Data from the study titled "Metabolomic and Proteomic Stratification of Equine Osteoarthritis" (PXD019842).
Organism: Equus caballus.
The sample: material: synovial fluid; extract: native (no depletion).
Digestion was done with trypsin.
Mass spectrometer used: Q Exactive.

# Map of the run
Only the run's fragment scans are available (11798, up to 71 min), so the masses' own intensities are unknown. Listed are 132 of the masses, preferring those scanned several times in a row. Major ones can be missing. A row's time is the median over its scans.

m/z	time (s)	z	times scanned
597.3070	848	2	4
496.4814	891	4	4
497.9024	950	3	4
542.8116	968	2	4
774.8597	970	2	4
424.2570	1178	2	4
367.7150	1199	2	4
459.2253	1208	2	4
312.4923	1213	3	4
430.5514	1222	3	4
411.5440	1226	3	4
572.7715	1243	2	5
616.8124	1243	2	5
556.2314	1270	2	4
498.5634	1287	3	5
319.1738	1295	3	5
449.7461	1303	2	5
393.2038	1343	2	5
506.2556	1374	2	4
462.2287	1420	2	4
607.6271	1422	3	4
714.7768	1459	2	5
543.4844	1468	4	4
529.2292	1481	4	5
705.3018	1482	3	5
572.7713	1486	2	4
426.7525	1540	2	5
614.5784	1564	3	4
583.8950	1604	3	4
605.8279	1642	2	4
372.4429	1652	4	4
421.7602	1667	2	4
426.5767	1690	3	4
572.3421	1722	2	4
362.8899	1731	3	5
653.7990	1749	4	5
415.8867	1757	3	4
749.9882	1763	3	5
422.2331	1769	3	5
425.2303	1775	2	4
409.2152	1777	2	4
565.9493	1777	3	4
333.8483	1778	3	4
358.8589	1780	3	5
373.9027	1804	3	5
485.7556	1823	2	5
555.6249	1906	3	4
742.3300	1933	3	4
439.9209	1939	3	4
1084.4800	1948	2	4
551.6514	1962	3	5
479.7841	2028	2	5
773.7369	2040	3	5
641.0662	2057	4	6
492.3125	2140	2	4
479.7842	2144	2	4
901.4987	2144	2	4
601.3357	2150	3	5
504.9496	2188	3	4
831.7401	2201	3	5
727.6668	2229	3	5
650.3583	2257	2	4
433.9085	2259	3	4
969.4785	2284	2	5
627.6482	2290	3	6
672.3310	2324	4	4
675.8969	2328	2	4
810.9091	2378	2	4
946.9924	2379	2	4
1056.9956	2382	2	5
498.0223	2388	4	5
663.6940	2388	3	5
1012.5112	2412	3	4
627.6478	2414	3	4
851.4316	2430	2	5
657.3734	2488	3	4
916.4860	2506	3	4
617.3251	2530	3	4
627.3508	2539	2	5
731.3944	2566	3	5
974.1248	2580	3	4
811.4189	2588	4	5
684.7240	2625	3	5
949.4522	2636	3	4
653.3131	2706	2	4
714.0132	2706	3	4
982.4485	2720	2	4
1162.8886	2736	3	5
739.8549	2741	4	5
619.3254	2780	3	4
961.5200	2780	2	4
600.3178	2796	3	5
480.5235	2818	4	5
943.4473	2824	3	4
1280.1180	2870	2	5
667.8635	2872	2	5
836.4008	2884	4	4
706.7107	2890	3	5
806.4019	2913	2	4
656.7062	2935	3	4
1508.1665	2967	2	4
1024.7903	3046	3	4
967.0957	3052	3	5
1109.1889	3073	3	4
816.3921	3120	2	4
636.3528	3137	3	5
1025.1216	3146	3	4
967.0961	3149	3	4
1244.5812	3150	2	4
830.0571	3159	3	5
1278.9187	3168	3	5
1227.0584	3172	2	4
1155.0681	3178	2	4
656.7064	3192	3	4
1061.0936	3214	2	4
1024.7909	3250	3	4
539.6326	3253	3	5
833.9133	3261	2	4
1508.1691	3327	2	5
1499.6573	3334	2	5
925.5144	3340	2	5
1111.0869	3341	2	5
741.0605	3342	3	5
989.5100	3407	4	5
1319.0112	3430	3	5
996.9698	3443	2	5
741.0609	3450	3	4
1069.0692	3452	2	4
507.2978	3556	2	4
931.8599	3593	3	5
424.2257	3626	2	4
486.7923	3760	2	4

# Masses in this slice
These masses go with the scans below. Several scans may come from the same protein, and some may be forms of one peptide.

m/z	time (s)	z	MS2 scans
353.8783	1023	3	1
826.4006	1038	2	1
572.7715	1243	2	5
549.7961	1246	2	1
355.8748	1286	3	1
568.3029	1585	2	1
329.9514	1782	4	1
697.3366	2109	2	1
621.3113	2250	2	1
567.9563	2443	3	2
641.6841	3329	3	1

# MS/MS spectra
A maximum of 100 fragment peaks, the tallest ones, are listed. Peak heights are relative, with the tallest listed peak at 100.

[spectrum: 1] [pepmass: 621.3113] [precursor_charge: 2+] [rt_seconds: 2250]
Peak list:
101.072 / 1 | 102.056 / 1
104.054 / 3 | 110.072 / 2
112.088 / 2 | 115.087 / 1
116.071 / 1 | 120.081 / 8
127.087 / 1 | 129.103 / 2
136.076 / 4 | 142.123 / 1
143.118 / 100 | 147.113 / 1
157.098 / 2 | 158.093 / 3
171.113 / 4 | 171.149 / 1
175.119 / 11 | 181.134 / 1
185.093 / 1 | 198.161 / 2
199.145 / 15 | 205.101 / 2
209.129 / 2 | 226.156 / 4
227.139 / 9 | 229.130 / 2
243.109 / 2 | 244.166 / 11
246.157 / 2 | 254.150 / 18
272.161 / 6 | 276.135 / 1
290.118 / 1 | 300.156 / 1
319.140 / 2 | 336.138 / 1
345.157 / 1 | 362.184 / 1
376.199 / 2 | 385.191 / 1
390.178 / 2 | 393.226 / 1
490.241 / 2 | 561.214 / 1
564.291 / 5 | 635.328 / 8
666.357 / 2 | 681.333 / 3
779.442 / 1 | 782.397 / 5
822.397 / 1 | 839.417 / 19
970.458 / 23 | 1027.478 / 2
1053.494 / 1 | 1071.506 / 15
What each peak is:
ion	m/z
y1 +R	175.119
y2 +A	246.157
y3 +F	393.226
y5 +GN	564.291
y6 +A	635.328
y7 +F	782.397
y8 +G	839.417
y9 +M	970.458
y10 +T	1071.506
b1 +[Carbamidomethyl]-I	171.113
b2 +T	272.161
y1-NH3	158.093
y2-NH3	229.130
y3-NH3	376.199
y4-NH3	490.241
y8-NH3	822.397
y10-H2O	1053.494
b2-H2O	254.150
b3-H2O	385.191
a1	143.118
a2	244.166
internal-AGN	243.109
internal-GFA	276.135
internal-TMG	290.118
internal-GNF	319.140
internal-MGF	336.138
internal-FAGN	390.178
immonium M	104.054
immonium R-NH3	112.088
immonium F	120.081
Best match: [Carbamidomethyl]-ITMGFAGNFAR (0.85); something unlisted (0.15)
Source protein: Carboxylic ester hydrolase (LOC100050685, A0A9L0SFT5)

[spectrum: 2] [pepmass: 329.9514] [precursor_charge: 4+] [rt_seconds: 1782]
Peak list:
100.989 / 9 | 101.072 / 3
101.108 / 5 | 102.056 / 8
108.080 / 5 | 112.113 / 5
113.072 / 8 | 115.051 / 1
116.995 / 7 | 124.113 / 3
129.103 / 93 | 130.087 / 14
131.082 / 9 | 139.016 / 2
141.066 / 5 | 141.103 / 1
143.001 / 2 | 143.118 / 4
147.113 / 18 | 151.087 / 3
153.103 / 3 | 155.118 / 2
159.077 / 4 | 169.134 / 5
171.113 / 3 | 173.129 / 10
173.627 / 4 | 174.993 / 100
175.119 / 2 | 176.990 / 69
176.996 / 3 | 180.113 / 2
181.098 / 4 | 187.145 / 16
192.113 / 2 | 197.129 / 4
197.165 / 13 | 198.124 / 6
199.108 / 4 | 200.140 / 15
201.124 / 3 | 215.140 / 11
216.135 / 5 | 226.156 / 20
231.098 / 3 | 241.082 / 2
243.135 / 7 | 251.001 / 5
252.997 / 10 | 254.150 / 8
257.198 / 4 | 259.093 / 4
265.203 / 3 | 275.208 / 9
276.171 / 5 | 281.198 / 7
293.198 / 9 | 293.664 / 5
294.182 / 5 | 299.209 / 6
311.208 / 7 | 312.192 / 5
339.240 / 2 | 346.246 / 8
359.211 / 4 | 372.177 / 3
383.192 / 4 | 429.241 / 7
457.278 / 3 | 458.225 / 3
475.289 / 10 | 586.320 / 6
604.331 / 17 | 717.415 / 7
What each peak is:
ion	m/z
y1 +K	147.113
y2 +K	275.208
y3 +A	346.246
y3^2+	173.627
y4 +E	475.289
y5 +E	604.331
y6 +L	717.415
y6^2+	359.211
y10^4+	276.171
b2 +KS	216.135
y1-H2O	129.103
y1-NH3	130.087
y2-H2O	257.198
y4-H2O	457.278
y5-H2O	586.320
y5-H2O^2+	293.664
y8-H2O^2+	429.241
b2-H2O	198.124
b2-NH3	199.108
b3-H2O	311.208
b3-NH3	312.192
a1	101.108
internal-LEE	372.177
internal-EEAK	458.225
immonium E	102.056
Best match: KSLLGTLEEAKK (0.99)
Source protein: Clusterin (CLU, Q29482)

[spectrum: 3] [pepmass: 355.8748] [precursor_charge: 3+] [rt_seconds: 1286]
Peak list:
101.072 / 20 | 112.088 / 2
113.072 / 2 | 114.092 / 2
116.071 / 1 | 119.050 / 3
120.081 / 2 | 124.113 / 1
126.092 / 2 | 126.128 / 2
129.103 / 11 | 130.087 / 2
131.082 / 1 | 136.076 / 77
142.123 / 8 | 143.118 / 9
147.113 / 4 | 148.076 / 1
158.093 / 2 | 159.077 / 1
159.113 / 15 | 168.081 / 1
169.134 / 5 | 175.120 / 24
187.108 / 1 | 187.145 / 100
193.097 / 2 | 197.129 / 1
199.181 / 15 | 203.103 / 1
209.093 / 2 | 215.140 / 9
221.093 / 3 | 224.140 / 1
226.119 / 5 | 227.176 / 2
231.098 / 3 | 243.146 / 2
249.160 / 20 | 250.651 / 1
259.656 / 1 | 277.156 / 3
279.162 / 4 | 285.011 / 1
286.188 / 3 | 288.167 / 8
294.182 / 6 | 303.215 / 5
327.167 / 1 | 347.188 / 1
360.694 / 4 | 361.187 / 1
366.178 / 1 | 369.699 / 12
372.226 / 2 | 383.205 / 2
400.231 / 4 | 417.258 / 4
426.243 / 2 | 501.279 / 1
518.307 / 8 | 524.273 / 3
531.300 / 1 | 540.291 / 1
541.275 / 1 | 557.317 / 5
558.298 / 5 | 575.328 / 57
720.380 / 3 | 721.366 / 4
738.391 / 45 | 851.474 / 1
What each peak is:
ion	m/z
y1 +R	175.120
y2 +K	303.215
y3 +N	417.258
y4 +T	518.307
y4^2+	259.656
y5 +G	575.328
y5^2+	288.167
y6 +Y	738.391
y6^2+	369.699
y7 +I	851.474
y7^2+	426.243
b2 +TL	215.140
y1-NH3	158.093
y2-NH3	286.188
y3-NH3	400.231
y4-NH3	501.279
y4-H2O^2+	250.651
y5-H2O	557.317
y5-NH3	558.298
y5-H2O^2+	279.162
y6-H2O	720.380
y6-NH3	721.366
y6-H2O^2+	360.694
y6-NH3^2+	361.187
b2-H2O	197.129
a2	187.145
internal-GT-CO	131.082
internal-GT	159.077
internal-YG-CO	193.097
internal-LI-CO	199.181
internal-YG	221.093
internal-LI	227.176
internal-NK	243.146
internal-IY-CO	249.160
internal-IY	277.156
immonium R-NH3	112.088
immonium Y	136.076
Best match: TLIYGTNKR (0.99)
Source protein: a variant or close relative of Immmunoglobulin lambda light chain variable region (IGL, A0A0A1E6K4)

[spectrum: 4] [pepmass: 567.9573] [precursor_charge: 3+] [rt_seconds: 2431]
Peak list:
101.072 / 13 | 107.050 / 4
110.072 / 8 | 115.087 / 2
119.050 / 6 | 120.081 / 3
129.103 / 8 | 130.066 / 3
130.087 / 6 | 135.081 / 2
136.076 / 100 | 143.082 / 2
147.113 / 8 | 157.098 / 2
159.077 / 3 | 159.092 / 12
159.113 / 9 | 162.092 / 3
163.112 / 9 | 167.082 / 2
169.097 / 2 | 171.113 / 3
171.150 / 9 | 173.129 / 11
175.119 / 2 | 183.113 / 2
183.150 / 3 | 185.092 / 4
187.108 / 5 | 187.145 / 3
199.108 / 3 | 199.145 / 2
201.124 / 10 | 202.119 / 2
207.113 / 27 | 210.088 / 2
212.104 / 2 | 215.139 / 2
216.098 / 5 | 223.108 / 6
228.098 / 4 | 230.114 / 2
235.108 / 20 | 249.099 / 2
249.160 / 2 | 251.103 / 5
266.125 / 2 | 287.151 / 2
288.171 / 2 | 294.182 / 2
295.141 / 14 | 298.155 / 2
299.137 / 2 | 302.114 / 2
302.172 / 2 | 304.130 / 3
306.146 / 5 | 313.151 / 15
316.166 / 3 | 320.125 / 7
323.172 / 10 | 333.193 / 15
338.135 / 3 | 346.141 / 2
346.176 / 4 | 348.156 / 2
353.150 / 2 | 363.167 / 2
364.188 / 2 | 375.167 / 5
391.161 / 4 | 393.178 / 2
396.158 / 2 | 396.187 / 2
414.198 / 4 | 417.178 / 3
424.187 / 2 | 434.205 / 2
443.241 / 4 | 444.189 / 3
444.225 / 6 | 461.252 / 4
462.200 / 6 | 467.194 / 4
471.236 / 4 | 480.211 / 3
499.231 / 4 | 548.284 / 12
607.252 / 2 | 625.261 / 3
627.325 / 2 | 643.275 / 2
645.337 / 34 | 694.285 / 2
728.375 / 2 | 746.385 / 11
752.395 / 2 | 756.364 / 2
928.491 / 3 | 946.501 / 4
What each peak is:
ion	m/z
y1 +K	147.113
y2 +W	333.193
y3 +Q	461.252
y4 +S	548.284
y5 +P	645.337
y5^2+	323.172
y6 +T	746.385
y8 +SL	946.501
b2 +YA	235.108
b3 +A	306.146
b4 +S	393.178
b5 +S	480.211
b6 +Y	643.275
b7 +L	756.364
y1-H2O	129.103
y1-NH3	130.087
y2-NH3	316.166
y3-H2O	443.241
y3-NH3	444.225
y5-H2O	627.325
y6-H2O	728.375
y8-H2O	928.491
b4-H2O	375.167
b5-H2O	462.200
b6-H2O	625.261
a2	207.113
internal-AA-CO	115.087
internal-AA	143.082
internal-PS-CO	157.098
internal-AS	159.077
internal-PS-H2O	167.082
internal-TP-CO	171.113
internal-LS-CO	173.129
internal-LS-H2O	183.113
internal-PS	185.092
internal-LT-CO	187.145
internal-TP	199.108
internal-LS	201.124
internal-AAS-H2O	212.104
internal-LT	215.139
internal-SQ	216.098
internal-SY-CO	223.108
internal-AAS	230.114
internal-SY	251.103
internal-PSQ-H2O	295.141
internal-SLT	302.172
internal-PSQ	313.151
internal-SSY-H2O	320.125
internal-SSY	338.135
internal-SYL-H2O	346.176
internal-SYL	364.188
internal-TPSQ	414.198
internal-PSQW	499.231
immonium Q	101.072
immonium Y	136.076
immonium W	159.092
Best match: YAASSYLSLTPSQWK (0.99)
Source protein: a variant or close relative of Immmunoglobulin lambda light chain variable region (IGL, A0A0A1E6F3)

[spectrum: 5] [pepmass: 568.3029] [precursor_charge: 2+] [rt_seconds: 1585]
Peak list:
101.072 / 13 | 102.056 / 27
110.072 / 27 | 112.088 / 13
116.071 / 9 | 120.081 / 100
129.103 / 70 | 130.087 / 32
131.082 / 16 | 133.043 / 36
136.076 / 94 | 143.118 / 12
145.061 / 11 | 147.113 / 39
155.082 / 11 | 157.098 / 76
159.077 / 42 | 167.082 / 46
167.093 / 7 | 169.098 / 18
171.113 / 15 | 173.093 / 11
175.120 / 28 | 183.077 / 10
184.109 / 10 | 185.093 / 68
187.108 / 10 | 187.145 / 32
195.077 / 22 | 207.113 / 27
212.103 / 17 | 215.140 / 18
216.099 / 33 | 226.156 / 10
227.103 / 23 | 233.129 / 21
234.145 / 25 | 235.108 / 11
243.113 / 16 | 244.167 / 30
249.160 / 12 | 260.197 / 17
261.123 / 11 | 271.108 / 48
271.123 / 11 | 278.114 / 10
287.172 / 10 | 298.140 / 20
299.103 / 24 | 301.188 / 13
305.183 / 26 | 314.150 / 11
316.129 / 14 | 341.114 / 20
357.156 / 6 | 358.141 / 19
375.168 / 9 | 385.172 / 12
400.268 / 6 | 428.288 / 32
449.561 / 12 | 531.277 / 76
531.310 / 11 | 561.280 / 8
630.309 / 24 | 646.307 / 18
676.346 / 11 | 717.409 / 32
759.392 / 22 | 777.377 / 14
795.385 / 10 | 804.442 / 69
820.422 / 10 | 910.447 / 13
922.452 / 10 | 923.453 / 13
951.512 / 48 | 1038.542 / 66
What each peak is:
ion	m/z
y1 +K	147.113
y2 +P	244.167
y3 +R	400.268
y4 +M	531.310
y6 +SV	717.409
y7 +S	804.442
y8 +F	951.512
y9 +S	1038.542
b2 +PS	185.093
y1-H2O	129.103
y1-NH3	130.087
y2-H2O	226.156
b2-H2O	167.082
b3-H2O	314.150
a2	157.098
immonium R-NH3	112.088
immonium F	120.081
Best match: PSFSSVMRPK (0.99)
Source protein: Carboxylic ester hydrolase (LOC100050685, A0A9L0SFT5)

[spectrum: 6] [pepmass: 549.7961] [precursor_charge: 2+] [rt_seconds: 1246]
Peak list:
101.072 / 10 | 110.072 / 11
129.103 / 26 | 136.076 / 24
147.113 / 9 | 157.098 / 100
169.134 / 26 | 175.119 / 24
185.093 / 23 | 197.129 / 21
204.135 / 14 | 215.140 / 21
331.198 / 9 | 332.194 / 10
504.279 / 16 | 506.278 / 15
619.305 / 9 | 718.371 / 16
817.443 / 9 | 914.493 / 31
What each peak is:
ion	m/z
y1 +K	147.113
y2 +G	204.135
y3 +Q	332.194
y5 +TA	504.279
y6 +D	619.305
y7 +V	718.371
y8 +V	817.443
y9 +P	914.493
y10^2+ +P	506.278
b2 +SP	185.093
y1-H2O	129.103
a2	157.098
internal-PV-CO	169.134
internal-PV	197.129
immonium Q	101.072
Best match: SPPVVDTAQGK (0.99)
Source protein: Carboxylic ester hydrolase (LOC100050685, A0A9L0SFT5)

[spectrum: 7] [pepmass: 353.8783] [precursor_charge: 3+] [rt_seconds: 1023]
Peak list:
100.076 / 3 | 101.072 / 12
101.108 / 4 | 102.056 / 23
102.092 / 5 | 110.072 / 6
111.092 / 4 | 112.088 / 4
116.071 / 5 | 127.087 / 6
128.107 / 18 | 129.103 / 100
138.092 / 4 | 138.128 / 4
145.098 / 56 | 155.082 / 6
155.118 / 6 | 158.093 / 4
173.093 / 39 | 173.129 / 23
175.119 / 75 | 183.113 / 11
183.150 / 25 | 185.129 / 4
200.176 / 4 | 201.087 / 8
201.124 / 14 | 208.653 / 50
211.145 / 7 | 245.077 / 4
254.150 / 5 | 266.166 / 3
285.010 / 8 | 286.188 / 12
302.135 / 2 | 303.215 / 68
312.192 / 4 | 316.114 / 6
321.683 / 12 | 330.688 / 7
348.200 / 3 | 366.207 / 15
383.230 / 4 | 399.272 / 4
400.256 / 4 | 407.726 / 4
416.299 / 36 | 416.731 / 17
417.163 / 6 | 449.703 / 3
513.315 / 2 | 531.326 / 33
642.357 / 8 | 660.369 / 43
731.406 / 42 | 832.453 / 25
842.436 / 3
What each peak is:
ion	m/z
y1 +R	175.119
y2 +K	303.215
y3 +L	416.299
y3^2+	208.653
y4 +D	531.326
y4^2+	266.166
y5 +E	660.369
y5^2+	330.688
y6 +A	731.406
y6^2+	366.207
y7 +T	832.453
y7^2+	416.731
b4	400.256
y1-NH3	158.093
y2-NH3	286.188
y3-NH3	399.272
y4-H2O	513.315
y5-H2O	642.357
y5-H2O^2+	321.683
y7-H2O^2+	407.726
b2-NH3	211.145
b3-NH3	312.192
b4-NH3	383.230
a1	101.108
a2	200.176
parent-NH3^3+	348.200
internal-TA-CO	145.098
internal-TA-H2O	155.082
internal-TA	173.093
internal-VT-CO	173.129
internal-VT-H2O	183.113
internal-AE	201.087
internal-VT	201.124
internal-ED	245.077
internal-TAE	302.135
internal-AED	316.114
internal-TAED	417.163
immonium E	102.056
immonium R-NH3	112.088
Best match: KVTAEDLKR (0.99)
Source protein: Interleukin-1 receptor accessory protein (IL1RAP, F7AWQ9)

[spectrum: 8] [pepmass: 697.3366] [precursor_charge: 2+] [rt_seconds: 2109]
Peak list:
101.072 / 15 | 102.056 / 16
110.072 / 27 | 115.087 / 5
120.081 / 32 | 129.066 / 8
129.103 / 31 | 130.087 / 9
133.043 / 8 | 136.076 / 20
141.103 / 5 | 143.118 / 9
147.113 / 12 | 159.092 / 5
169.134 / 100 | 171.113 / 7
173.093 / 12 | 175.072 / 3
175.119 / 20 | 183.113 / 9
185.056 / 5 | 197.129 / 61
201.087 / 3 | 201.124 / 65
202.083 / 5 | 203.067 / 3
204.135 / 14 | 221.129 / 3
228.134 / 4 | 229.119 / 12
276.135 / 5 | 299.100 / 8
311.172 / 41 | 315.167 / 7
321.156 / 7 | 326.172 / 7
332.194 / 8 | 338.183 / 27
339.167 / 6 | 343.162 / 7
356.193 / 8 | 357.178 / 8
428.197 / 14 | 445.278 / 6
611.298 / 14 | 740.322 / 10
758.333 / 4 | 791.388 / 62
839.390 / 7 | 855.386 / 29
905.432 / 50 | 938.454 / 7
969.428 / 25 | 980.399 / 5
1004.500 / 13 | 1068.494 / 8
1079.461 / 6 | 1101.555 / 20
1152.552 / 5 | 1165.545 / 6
What each peak is:
ion	m/z
y1 +R	175.119
y2 +Y	338.183
y4 +C[Carbamidomethyl]I	611.298
y5 +M[Oxidation]	758.333
y6 +P	855.386
y6^2+	428.197
y7 +N	969.428
y8 +V	1068.494
y9 +P	1165.545
b2 +DI	229.119
b3 +P	326.172
y2-NH3	321.156
y6-CH4SO	791.388
y7-CH4SO	905.432
y8-CH4SO	1004.500
y9-CH4SO	1101.555
a2	201.124
internal-PVN	311.172
immonium C(cam)	133.043
immonium Y	136.076
Best match: DIPVNPM[Oxidation]C[Carbamidomethyl]IYR (0.99)
Source protein: Antithrombin-III (SERPINC1, A0A9L0S3J2)

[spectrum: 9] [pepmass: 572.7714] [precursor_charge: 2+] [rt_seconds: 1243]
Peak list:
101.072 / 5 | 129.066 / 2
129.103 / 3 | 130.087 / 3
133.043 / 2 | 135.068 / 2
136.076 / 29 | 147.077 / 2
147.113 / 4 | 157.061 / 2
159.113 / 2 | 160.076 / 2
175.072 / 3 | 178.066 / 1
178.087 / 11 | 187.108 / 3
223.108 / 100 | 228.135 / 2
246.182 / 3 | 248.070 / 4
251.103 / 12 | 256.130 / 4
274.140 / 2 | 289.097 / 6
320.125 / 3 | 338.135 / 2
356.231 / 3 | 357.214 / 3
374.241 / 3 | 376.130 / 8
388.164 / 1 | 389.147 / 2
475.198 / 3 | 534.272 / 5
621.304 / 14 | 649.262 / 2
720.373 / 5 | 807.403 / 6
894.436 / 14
What each peak is:
ion	m/z
y1 +K	147.113
y2 +V	246.182
y3 +Q	374.241
y4 +C[Carbamidomethyl]	534.272
y5 +S	621.304
y6 +V	720.373
y7 +S	807.403
y8 +S	894.436
b2 +SY	251.103
b3 +S	338.135
y1-H2O	129.103
y1-NH3	130.087
y3-H2O	356.231
y3-NH3	357.214
b3-H2O	320.125
a2	223.108
internal-SS-CO	147.077
internal-SS-H2O	157.061
internal-SV-CO	159.113
internal-SS	175.072
internal-SV	187.108
internal-QV	228.135
internal-SC[Carbamidomethyl]	248.070
internal-SSV-H2O	256.130
internal-SSV	274.140
internal-C[Carbamidomethyl]Q	289.097
internal-SC[Carbamidomethyl]Q	376.130
internal-C[Carbamidomethyl]QV	388.164
internal-VSC[Carbamidomethyl]Q	475.198
immonium Q	101.072
immonium C(cam)	133.043
immonium Y	136.076
Best match: SYSSVSC[Carbamidomethyl]QVK (0.99)
Source protein: Immmunoglobulin lambda light chain variable region (IGL, A0A0A1E6K4)

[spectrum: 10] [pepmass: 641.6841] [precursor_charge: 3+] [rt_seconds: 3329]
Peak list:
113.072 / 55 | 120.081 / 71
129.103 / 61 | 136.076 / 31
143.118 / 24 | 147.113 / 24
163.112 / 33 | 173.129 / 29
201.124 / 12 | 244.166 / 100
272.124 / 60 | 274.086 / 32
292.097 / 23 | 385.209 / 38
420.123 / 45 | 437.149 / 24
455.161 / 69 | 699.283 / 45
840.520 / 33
What each peak is:
ion	m/z
y1 +K	147.113
y2 +P	244.166
y8	840.520
b2 +[Carbamidomethyl]-M[Oxidation]S	292.097
b3 +Y	455.161
b5 +PF	699.283
y1-H2O	129.103
b2-H2O	274.086
b3-H2O	437.149
internal-TV-CO	173.129
internal-TV	201.124
internal-VDG	272.124
internal-DGVL	385.209
immonium F	120.081
immonium Y	136.076
Best match: [Carbamidomethyl]-M[Oxidation]SYPFLATVVDGVLLPK (0.40); something unlisted (0.60)
Source protein: Carboxylic ester hydrolase (LOC100050685, A0A9L0SFT5), if the peptide is right

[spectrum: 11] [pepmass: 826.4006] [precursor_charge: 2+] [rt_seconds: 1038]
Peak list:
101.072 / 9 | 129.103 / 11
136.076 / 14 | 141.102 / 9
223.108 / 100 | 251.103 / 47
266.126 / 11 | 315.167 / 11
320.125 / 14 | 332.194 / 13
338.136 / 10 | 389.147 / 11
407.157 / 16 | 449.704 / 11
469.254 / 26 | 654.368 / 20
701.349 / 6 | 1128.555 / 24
What each peak is:
ion	m/z
y3 +QGK	332.194
y4 +H	469.254
y5 +K[Carbamidomethyl]	654.368
y9	1128.555
y12^2+ +SSV	701.349
b2 +SY	251.103
b3 +S	338.136
y1-H2O	129.103
y3-NH3	315.167
b3-H2O	320.125
b4-H2O	407.157
a2	223.108
internal-HQ	266.126
immonium Q	101.072
immonium Y	136.076
Best match: SYSSVSC[Carbamidomethyl]QVK[Carbamidomethyl]HQGK (0.35); something unlisted (0.65)
Source protein: Immmunoglobulin lambda light chain variable region (IGL, A0A0A1E6K4), if the peptide is right

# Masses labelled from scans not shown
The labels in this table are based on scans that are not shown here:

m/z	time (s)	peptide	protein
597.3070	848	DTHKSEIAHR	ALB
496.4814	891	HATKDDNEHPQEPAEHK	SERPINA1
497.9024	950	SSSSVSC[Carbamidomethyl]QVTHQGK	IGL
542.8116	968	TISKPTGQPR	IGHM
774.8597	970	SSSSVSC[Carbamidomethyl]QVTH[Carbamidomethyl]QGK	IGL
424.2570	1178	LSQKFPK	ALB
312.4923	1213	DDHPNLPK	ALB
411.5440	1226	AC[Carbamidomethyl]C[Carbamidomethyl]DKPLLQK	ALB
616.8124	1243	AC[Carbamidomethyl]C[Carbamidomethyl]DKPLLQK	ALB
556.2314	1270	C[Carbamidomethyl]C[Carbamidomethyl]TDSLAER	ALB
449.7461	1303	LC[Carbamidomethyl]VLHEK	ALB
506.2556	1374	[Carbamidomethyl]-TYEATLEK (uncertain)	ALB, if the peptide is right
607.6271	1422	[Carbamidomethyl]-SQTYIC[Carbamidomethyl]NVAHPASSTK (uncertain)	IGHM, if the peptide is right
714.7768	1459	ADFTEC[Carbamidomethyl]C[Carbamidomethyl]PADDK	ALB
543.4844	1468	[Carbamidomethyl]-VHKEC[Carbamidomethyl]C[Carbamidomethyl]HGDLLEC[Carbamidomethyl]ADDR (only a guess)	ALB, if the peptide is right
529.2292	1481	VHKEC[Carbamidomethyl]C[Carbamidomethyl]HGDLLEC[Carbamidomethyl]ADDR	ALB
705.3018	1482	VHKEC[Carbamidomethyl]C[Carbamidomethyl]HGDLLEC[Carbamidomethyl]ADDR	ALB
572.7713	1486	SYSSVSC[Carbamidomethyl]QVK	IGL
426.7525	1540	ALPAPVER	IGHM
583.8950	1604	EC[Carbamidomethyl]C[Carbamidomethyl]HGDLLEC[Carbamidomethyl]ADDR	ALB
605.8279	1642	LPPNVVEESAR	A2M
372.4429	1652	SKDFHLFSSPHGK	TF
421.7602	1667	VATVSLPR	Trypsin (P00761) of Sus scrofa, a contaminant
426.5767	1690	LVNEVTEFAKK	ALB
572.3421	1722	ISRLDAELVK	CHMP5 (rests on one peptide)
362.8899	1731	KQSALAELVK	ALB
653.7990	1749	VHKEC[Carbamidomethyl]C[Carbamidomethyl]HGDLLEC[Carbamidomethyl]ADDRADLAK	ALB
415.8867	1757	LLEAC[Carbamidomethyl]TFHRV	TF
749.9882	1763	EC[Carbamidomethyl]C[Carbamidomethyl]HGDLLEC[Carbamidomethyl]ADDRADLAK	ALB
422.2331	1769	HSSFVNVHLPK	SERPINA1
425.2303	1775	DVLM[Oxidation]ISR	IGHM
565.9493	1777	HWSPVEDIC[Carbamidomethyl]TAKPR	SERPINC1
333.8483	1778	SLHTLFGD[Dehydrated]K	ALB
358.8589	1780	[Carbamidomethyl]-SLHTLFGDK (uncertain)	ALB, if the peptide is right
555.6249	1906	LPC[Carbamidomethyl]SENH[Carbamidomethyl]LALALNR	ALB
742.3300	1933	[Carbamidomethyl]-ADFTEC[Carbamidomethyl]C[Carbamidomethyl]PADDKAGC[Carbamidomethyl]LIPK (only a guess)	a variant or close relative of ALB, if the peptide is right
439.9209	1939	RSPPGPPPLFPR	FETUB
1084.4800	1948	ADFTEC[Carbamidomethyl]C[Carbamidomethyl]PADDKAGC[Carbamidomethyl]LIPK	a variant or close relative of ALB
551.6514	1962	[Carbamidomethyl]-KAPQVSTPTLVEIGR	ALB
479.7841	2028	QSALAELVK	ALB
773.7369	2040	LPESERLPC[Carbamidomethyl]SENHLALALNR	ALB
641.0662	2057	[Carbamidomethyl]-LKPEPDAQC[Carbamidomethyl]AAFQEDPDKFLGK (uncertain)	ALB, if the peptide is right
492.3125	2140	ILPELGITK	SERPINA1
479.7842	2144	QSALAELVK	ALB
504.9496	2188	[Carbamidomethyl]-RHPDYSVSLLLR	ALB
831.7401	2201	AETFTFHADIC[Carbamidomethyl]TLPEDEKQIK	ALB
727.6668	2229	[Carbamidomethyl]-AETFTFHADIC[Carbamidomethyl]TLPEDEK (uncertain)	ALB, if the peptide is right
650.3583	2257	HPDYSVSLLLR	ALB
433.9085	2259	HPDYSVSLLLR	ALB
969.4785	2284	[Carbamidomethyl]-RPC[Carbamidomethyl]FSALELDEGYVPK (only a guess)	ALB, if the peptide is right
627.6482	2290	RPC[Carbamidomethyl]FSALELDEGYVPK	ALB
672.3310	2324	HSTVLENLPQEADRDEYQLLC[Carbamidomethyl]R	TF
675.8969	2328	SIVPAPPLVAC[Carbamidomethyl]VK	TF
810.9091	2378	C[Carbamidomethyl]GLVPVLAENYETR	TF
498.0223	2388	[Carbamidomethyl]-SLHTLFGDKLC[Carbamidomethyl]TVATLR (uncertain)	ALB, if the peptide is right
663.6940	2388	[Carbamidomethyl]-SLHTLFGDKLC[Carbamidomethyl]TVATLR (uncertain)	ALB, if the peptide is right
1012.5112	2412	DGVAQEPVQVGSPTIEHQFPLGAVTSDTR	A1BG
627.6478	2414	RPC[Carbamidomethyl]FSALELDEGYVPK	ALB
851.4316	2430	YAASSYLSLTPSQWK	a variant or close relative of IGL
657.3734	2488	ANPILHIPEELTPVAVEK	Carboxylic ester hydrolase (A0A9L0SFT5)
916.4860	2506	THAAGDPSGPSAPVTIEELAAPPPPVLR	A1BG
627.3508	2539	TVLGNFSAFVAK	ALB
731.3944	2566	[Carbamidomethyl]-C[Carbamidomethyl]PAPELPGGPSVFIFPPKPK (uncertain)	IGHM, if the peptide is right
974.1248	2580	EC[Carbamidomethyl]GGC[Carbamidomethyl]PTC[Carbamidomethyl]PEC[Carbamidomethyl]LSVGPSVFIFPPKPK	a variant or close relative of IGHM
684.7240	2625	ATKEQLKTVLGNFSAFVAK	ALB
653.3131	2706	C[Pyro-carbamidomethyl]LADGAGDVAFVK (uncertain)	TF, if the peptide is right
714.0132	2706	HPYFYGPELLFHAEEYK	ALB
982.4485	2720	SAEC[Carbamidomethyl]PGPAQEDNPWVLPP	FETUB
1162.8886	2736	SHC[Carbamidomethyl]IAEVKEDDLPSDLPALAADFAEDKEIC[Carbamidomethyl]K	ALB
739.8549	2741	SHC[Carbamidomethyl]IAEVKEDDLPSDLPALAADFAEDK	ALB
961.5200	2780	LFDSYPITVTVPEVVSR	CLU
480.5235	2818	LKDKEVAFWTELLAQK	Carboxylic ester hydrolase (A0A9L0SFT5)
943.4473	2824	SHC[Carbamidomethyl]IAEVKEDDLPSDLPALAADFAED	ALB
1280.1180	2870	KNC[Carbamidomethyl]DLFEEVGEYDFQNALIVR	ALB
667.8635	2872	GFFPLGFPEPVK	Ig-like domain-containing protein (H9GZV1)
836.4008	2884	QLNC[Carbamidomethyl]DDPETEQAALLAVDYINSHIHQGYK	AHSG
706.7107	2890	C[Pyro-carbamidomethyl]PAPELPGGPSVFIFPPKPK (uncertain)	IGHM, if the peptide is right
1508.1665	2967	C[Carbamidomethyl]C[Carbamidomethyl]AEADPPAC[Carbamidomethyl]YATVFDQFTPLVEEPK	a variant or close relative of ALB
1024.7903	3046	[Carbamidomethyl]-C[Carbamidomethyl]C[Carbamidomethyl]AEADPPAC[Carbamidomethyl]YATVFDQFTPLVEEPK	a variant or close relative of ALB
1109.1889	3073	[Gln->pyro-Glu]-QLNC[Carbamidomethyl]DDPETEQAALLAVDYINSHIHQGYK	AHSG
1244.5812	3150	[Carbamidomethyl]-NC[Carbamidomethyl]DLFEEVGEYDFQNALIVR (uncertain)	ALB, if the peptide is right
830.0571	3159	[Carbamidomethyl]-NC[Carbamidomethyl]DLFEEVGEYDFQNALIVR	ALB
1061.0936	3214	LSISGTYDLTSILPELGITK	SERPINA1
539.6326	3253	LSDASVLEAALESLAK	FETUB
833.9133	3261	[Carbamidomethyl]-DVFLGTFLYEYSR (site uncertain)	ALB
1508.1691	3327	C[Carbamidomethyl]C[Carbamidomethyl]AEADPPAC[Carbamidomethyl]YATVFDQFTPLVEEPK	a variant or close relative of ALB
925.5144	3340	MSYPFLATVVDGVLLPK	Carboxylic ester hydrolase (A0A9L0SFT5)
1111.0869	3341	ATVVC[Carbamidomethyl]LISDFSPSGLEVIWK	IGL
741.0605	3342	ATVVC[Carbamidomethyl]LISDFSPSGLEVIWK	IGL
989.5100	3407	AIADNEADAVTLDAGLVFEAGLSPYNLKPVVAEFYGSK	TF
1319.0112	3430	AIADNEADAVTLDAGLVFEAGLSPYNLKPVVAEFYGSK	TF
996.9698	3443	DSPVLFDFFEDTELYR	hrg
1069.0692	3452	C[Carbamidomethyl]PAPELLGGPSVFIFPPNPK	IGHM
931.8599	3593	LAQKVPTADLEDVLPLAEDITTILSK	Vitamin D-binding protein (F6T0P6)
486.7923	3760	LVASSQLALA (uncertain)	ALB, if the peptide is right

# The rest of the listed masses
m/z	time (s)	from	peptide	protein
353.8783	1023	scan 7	KVTAEDLKR	IL1RAP
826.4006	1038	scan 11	SYSSVSC[Carbamidomethyl]QVK[Carbamidomethyl]HQGK (only a guess)	IGL, if the peptide is right
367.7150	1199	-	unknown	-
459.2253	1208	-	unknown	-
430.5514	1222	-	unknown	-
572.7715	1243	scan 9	SYSSVSC[Carbamidomethyl]QVK	IGL
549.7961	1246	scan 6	SPPVVDTAQGK	Carboxylic ester hydrolase (A0A9L0SFT5)
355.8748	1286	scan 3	TLIYGTNKR	a variant or close relative of IGL
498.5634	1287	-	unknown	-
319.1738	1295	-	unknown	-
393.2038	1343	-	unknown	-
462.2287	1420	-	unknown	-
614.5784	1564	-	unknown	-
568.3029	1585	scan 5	PSFSSVMRPK	Carboxylic ester hydrolase (A0A9L0SFT5)
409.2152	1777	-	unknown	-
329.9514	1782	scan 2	KSLLGTLEEAKK	CLU
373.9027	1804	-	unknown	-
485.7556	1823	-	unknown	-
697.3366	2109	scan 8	DIPVNPM[Oxidation]C[Carbamidomethyl]IYR	SERPINC1
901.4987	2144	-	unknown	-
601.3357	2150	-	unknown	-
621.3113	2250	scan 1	[Carbamidomethyl]-ITMGFAGNFAR	Carboxylic ester hydrolase (A0A9L0SFT5)
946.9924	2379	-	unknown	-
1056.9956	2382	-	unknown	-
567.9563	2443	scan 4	YAASSYLSLTPSQWK	a variant or close relative of IGL
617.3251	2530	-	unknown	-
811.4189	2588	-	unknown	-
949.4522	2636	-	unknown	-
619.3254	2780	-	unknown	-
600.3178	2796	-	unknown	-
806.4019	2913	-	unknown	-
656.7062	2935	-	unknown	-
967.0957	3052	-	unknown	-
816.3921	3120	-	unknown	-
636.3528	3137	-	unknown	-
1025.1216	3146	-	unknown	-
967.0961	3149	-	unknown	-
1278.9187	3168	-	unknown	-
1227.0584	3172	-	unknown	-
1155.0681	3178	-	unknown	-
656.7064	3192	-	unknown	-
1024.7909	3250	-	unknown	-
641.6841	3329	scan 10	[Carbamidomethyl]-M[Oxidation]SYPFLATVVDGVLLPK (only a guess)	Carboxylic ester hydrolase (A0A9L0SFT5), if the peptide is right
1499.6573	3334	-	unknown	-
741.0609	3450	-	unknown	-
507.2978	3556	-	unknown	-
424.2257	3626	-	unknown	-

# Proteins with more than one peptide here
- Scans 1, 5 and 6: 3 peptides of Carboxylic ester hydrolase (LOC100050685, A0A9L0SFT5). These scans cover residues 23-33, 439-448 and 481-491 of its 550 residues. Scan 10 may belong here too.
- Scans 3 and 9: 2 peptides of Immmunoglobulin lambda light chain variable region (IGL, A0A0A1E6K4) or of its close relatives. Scan 11 may belong here too.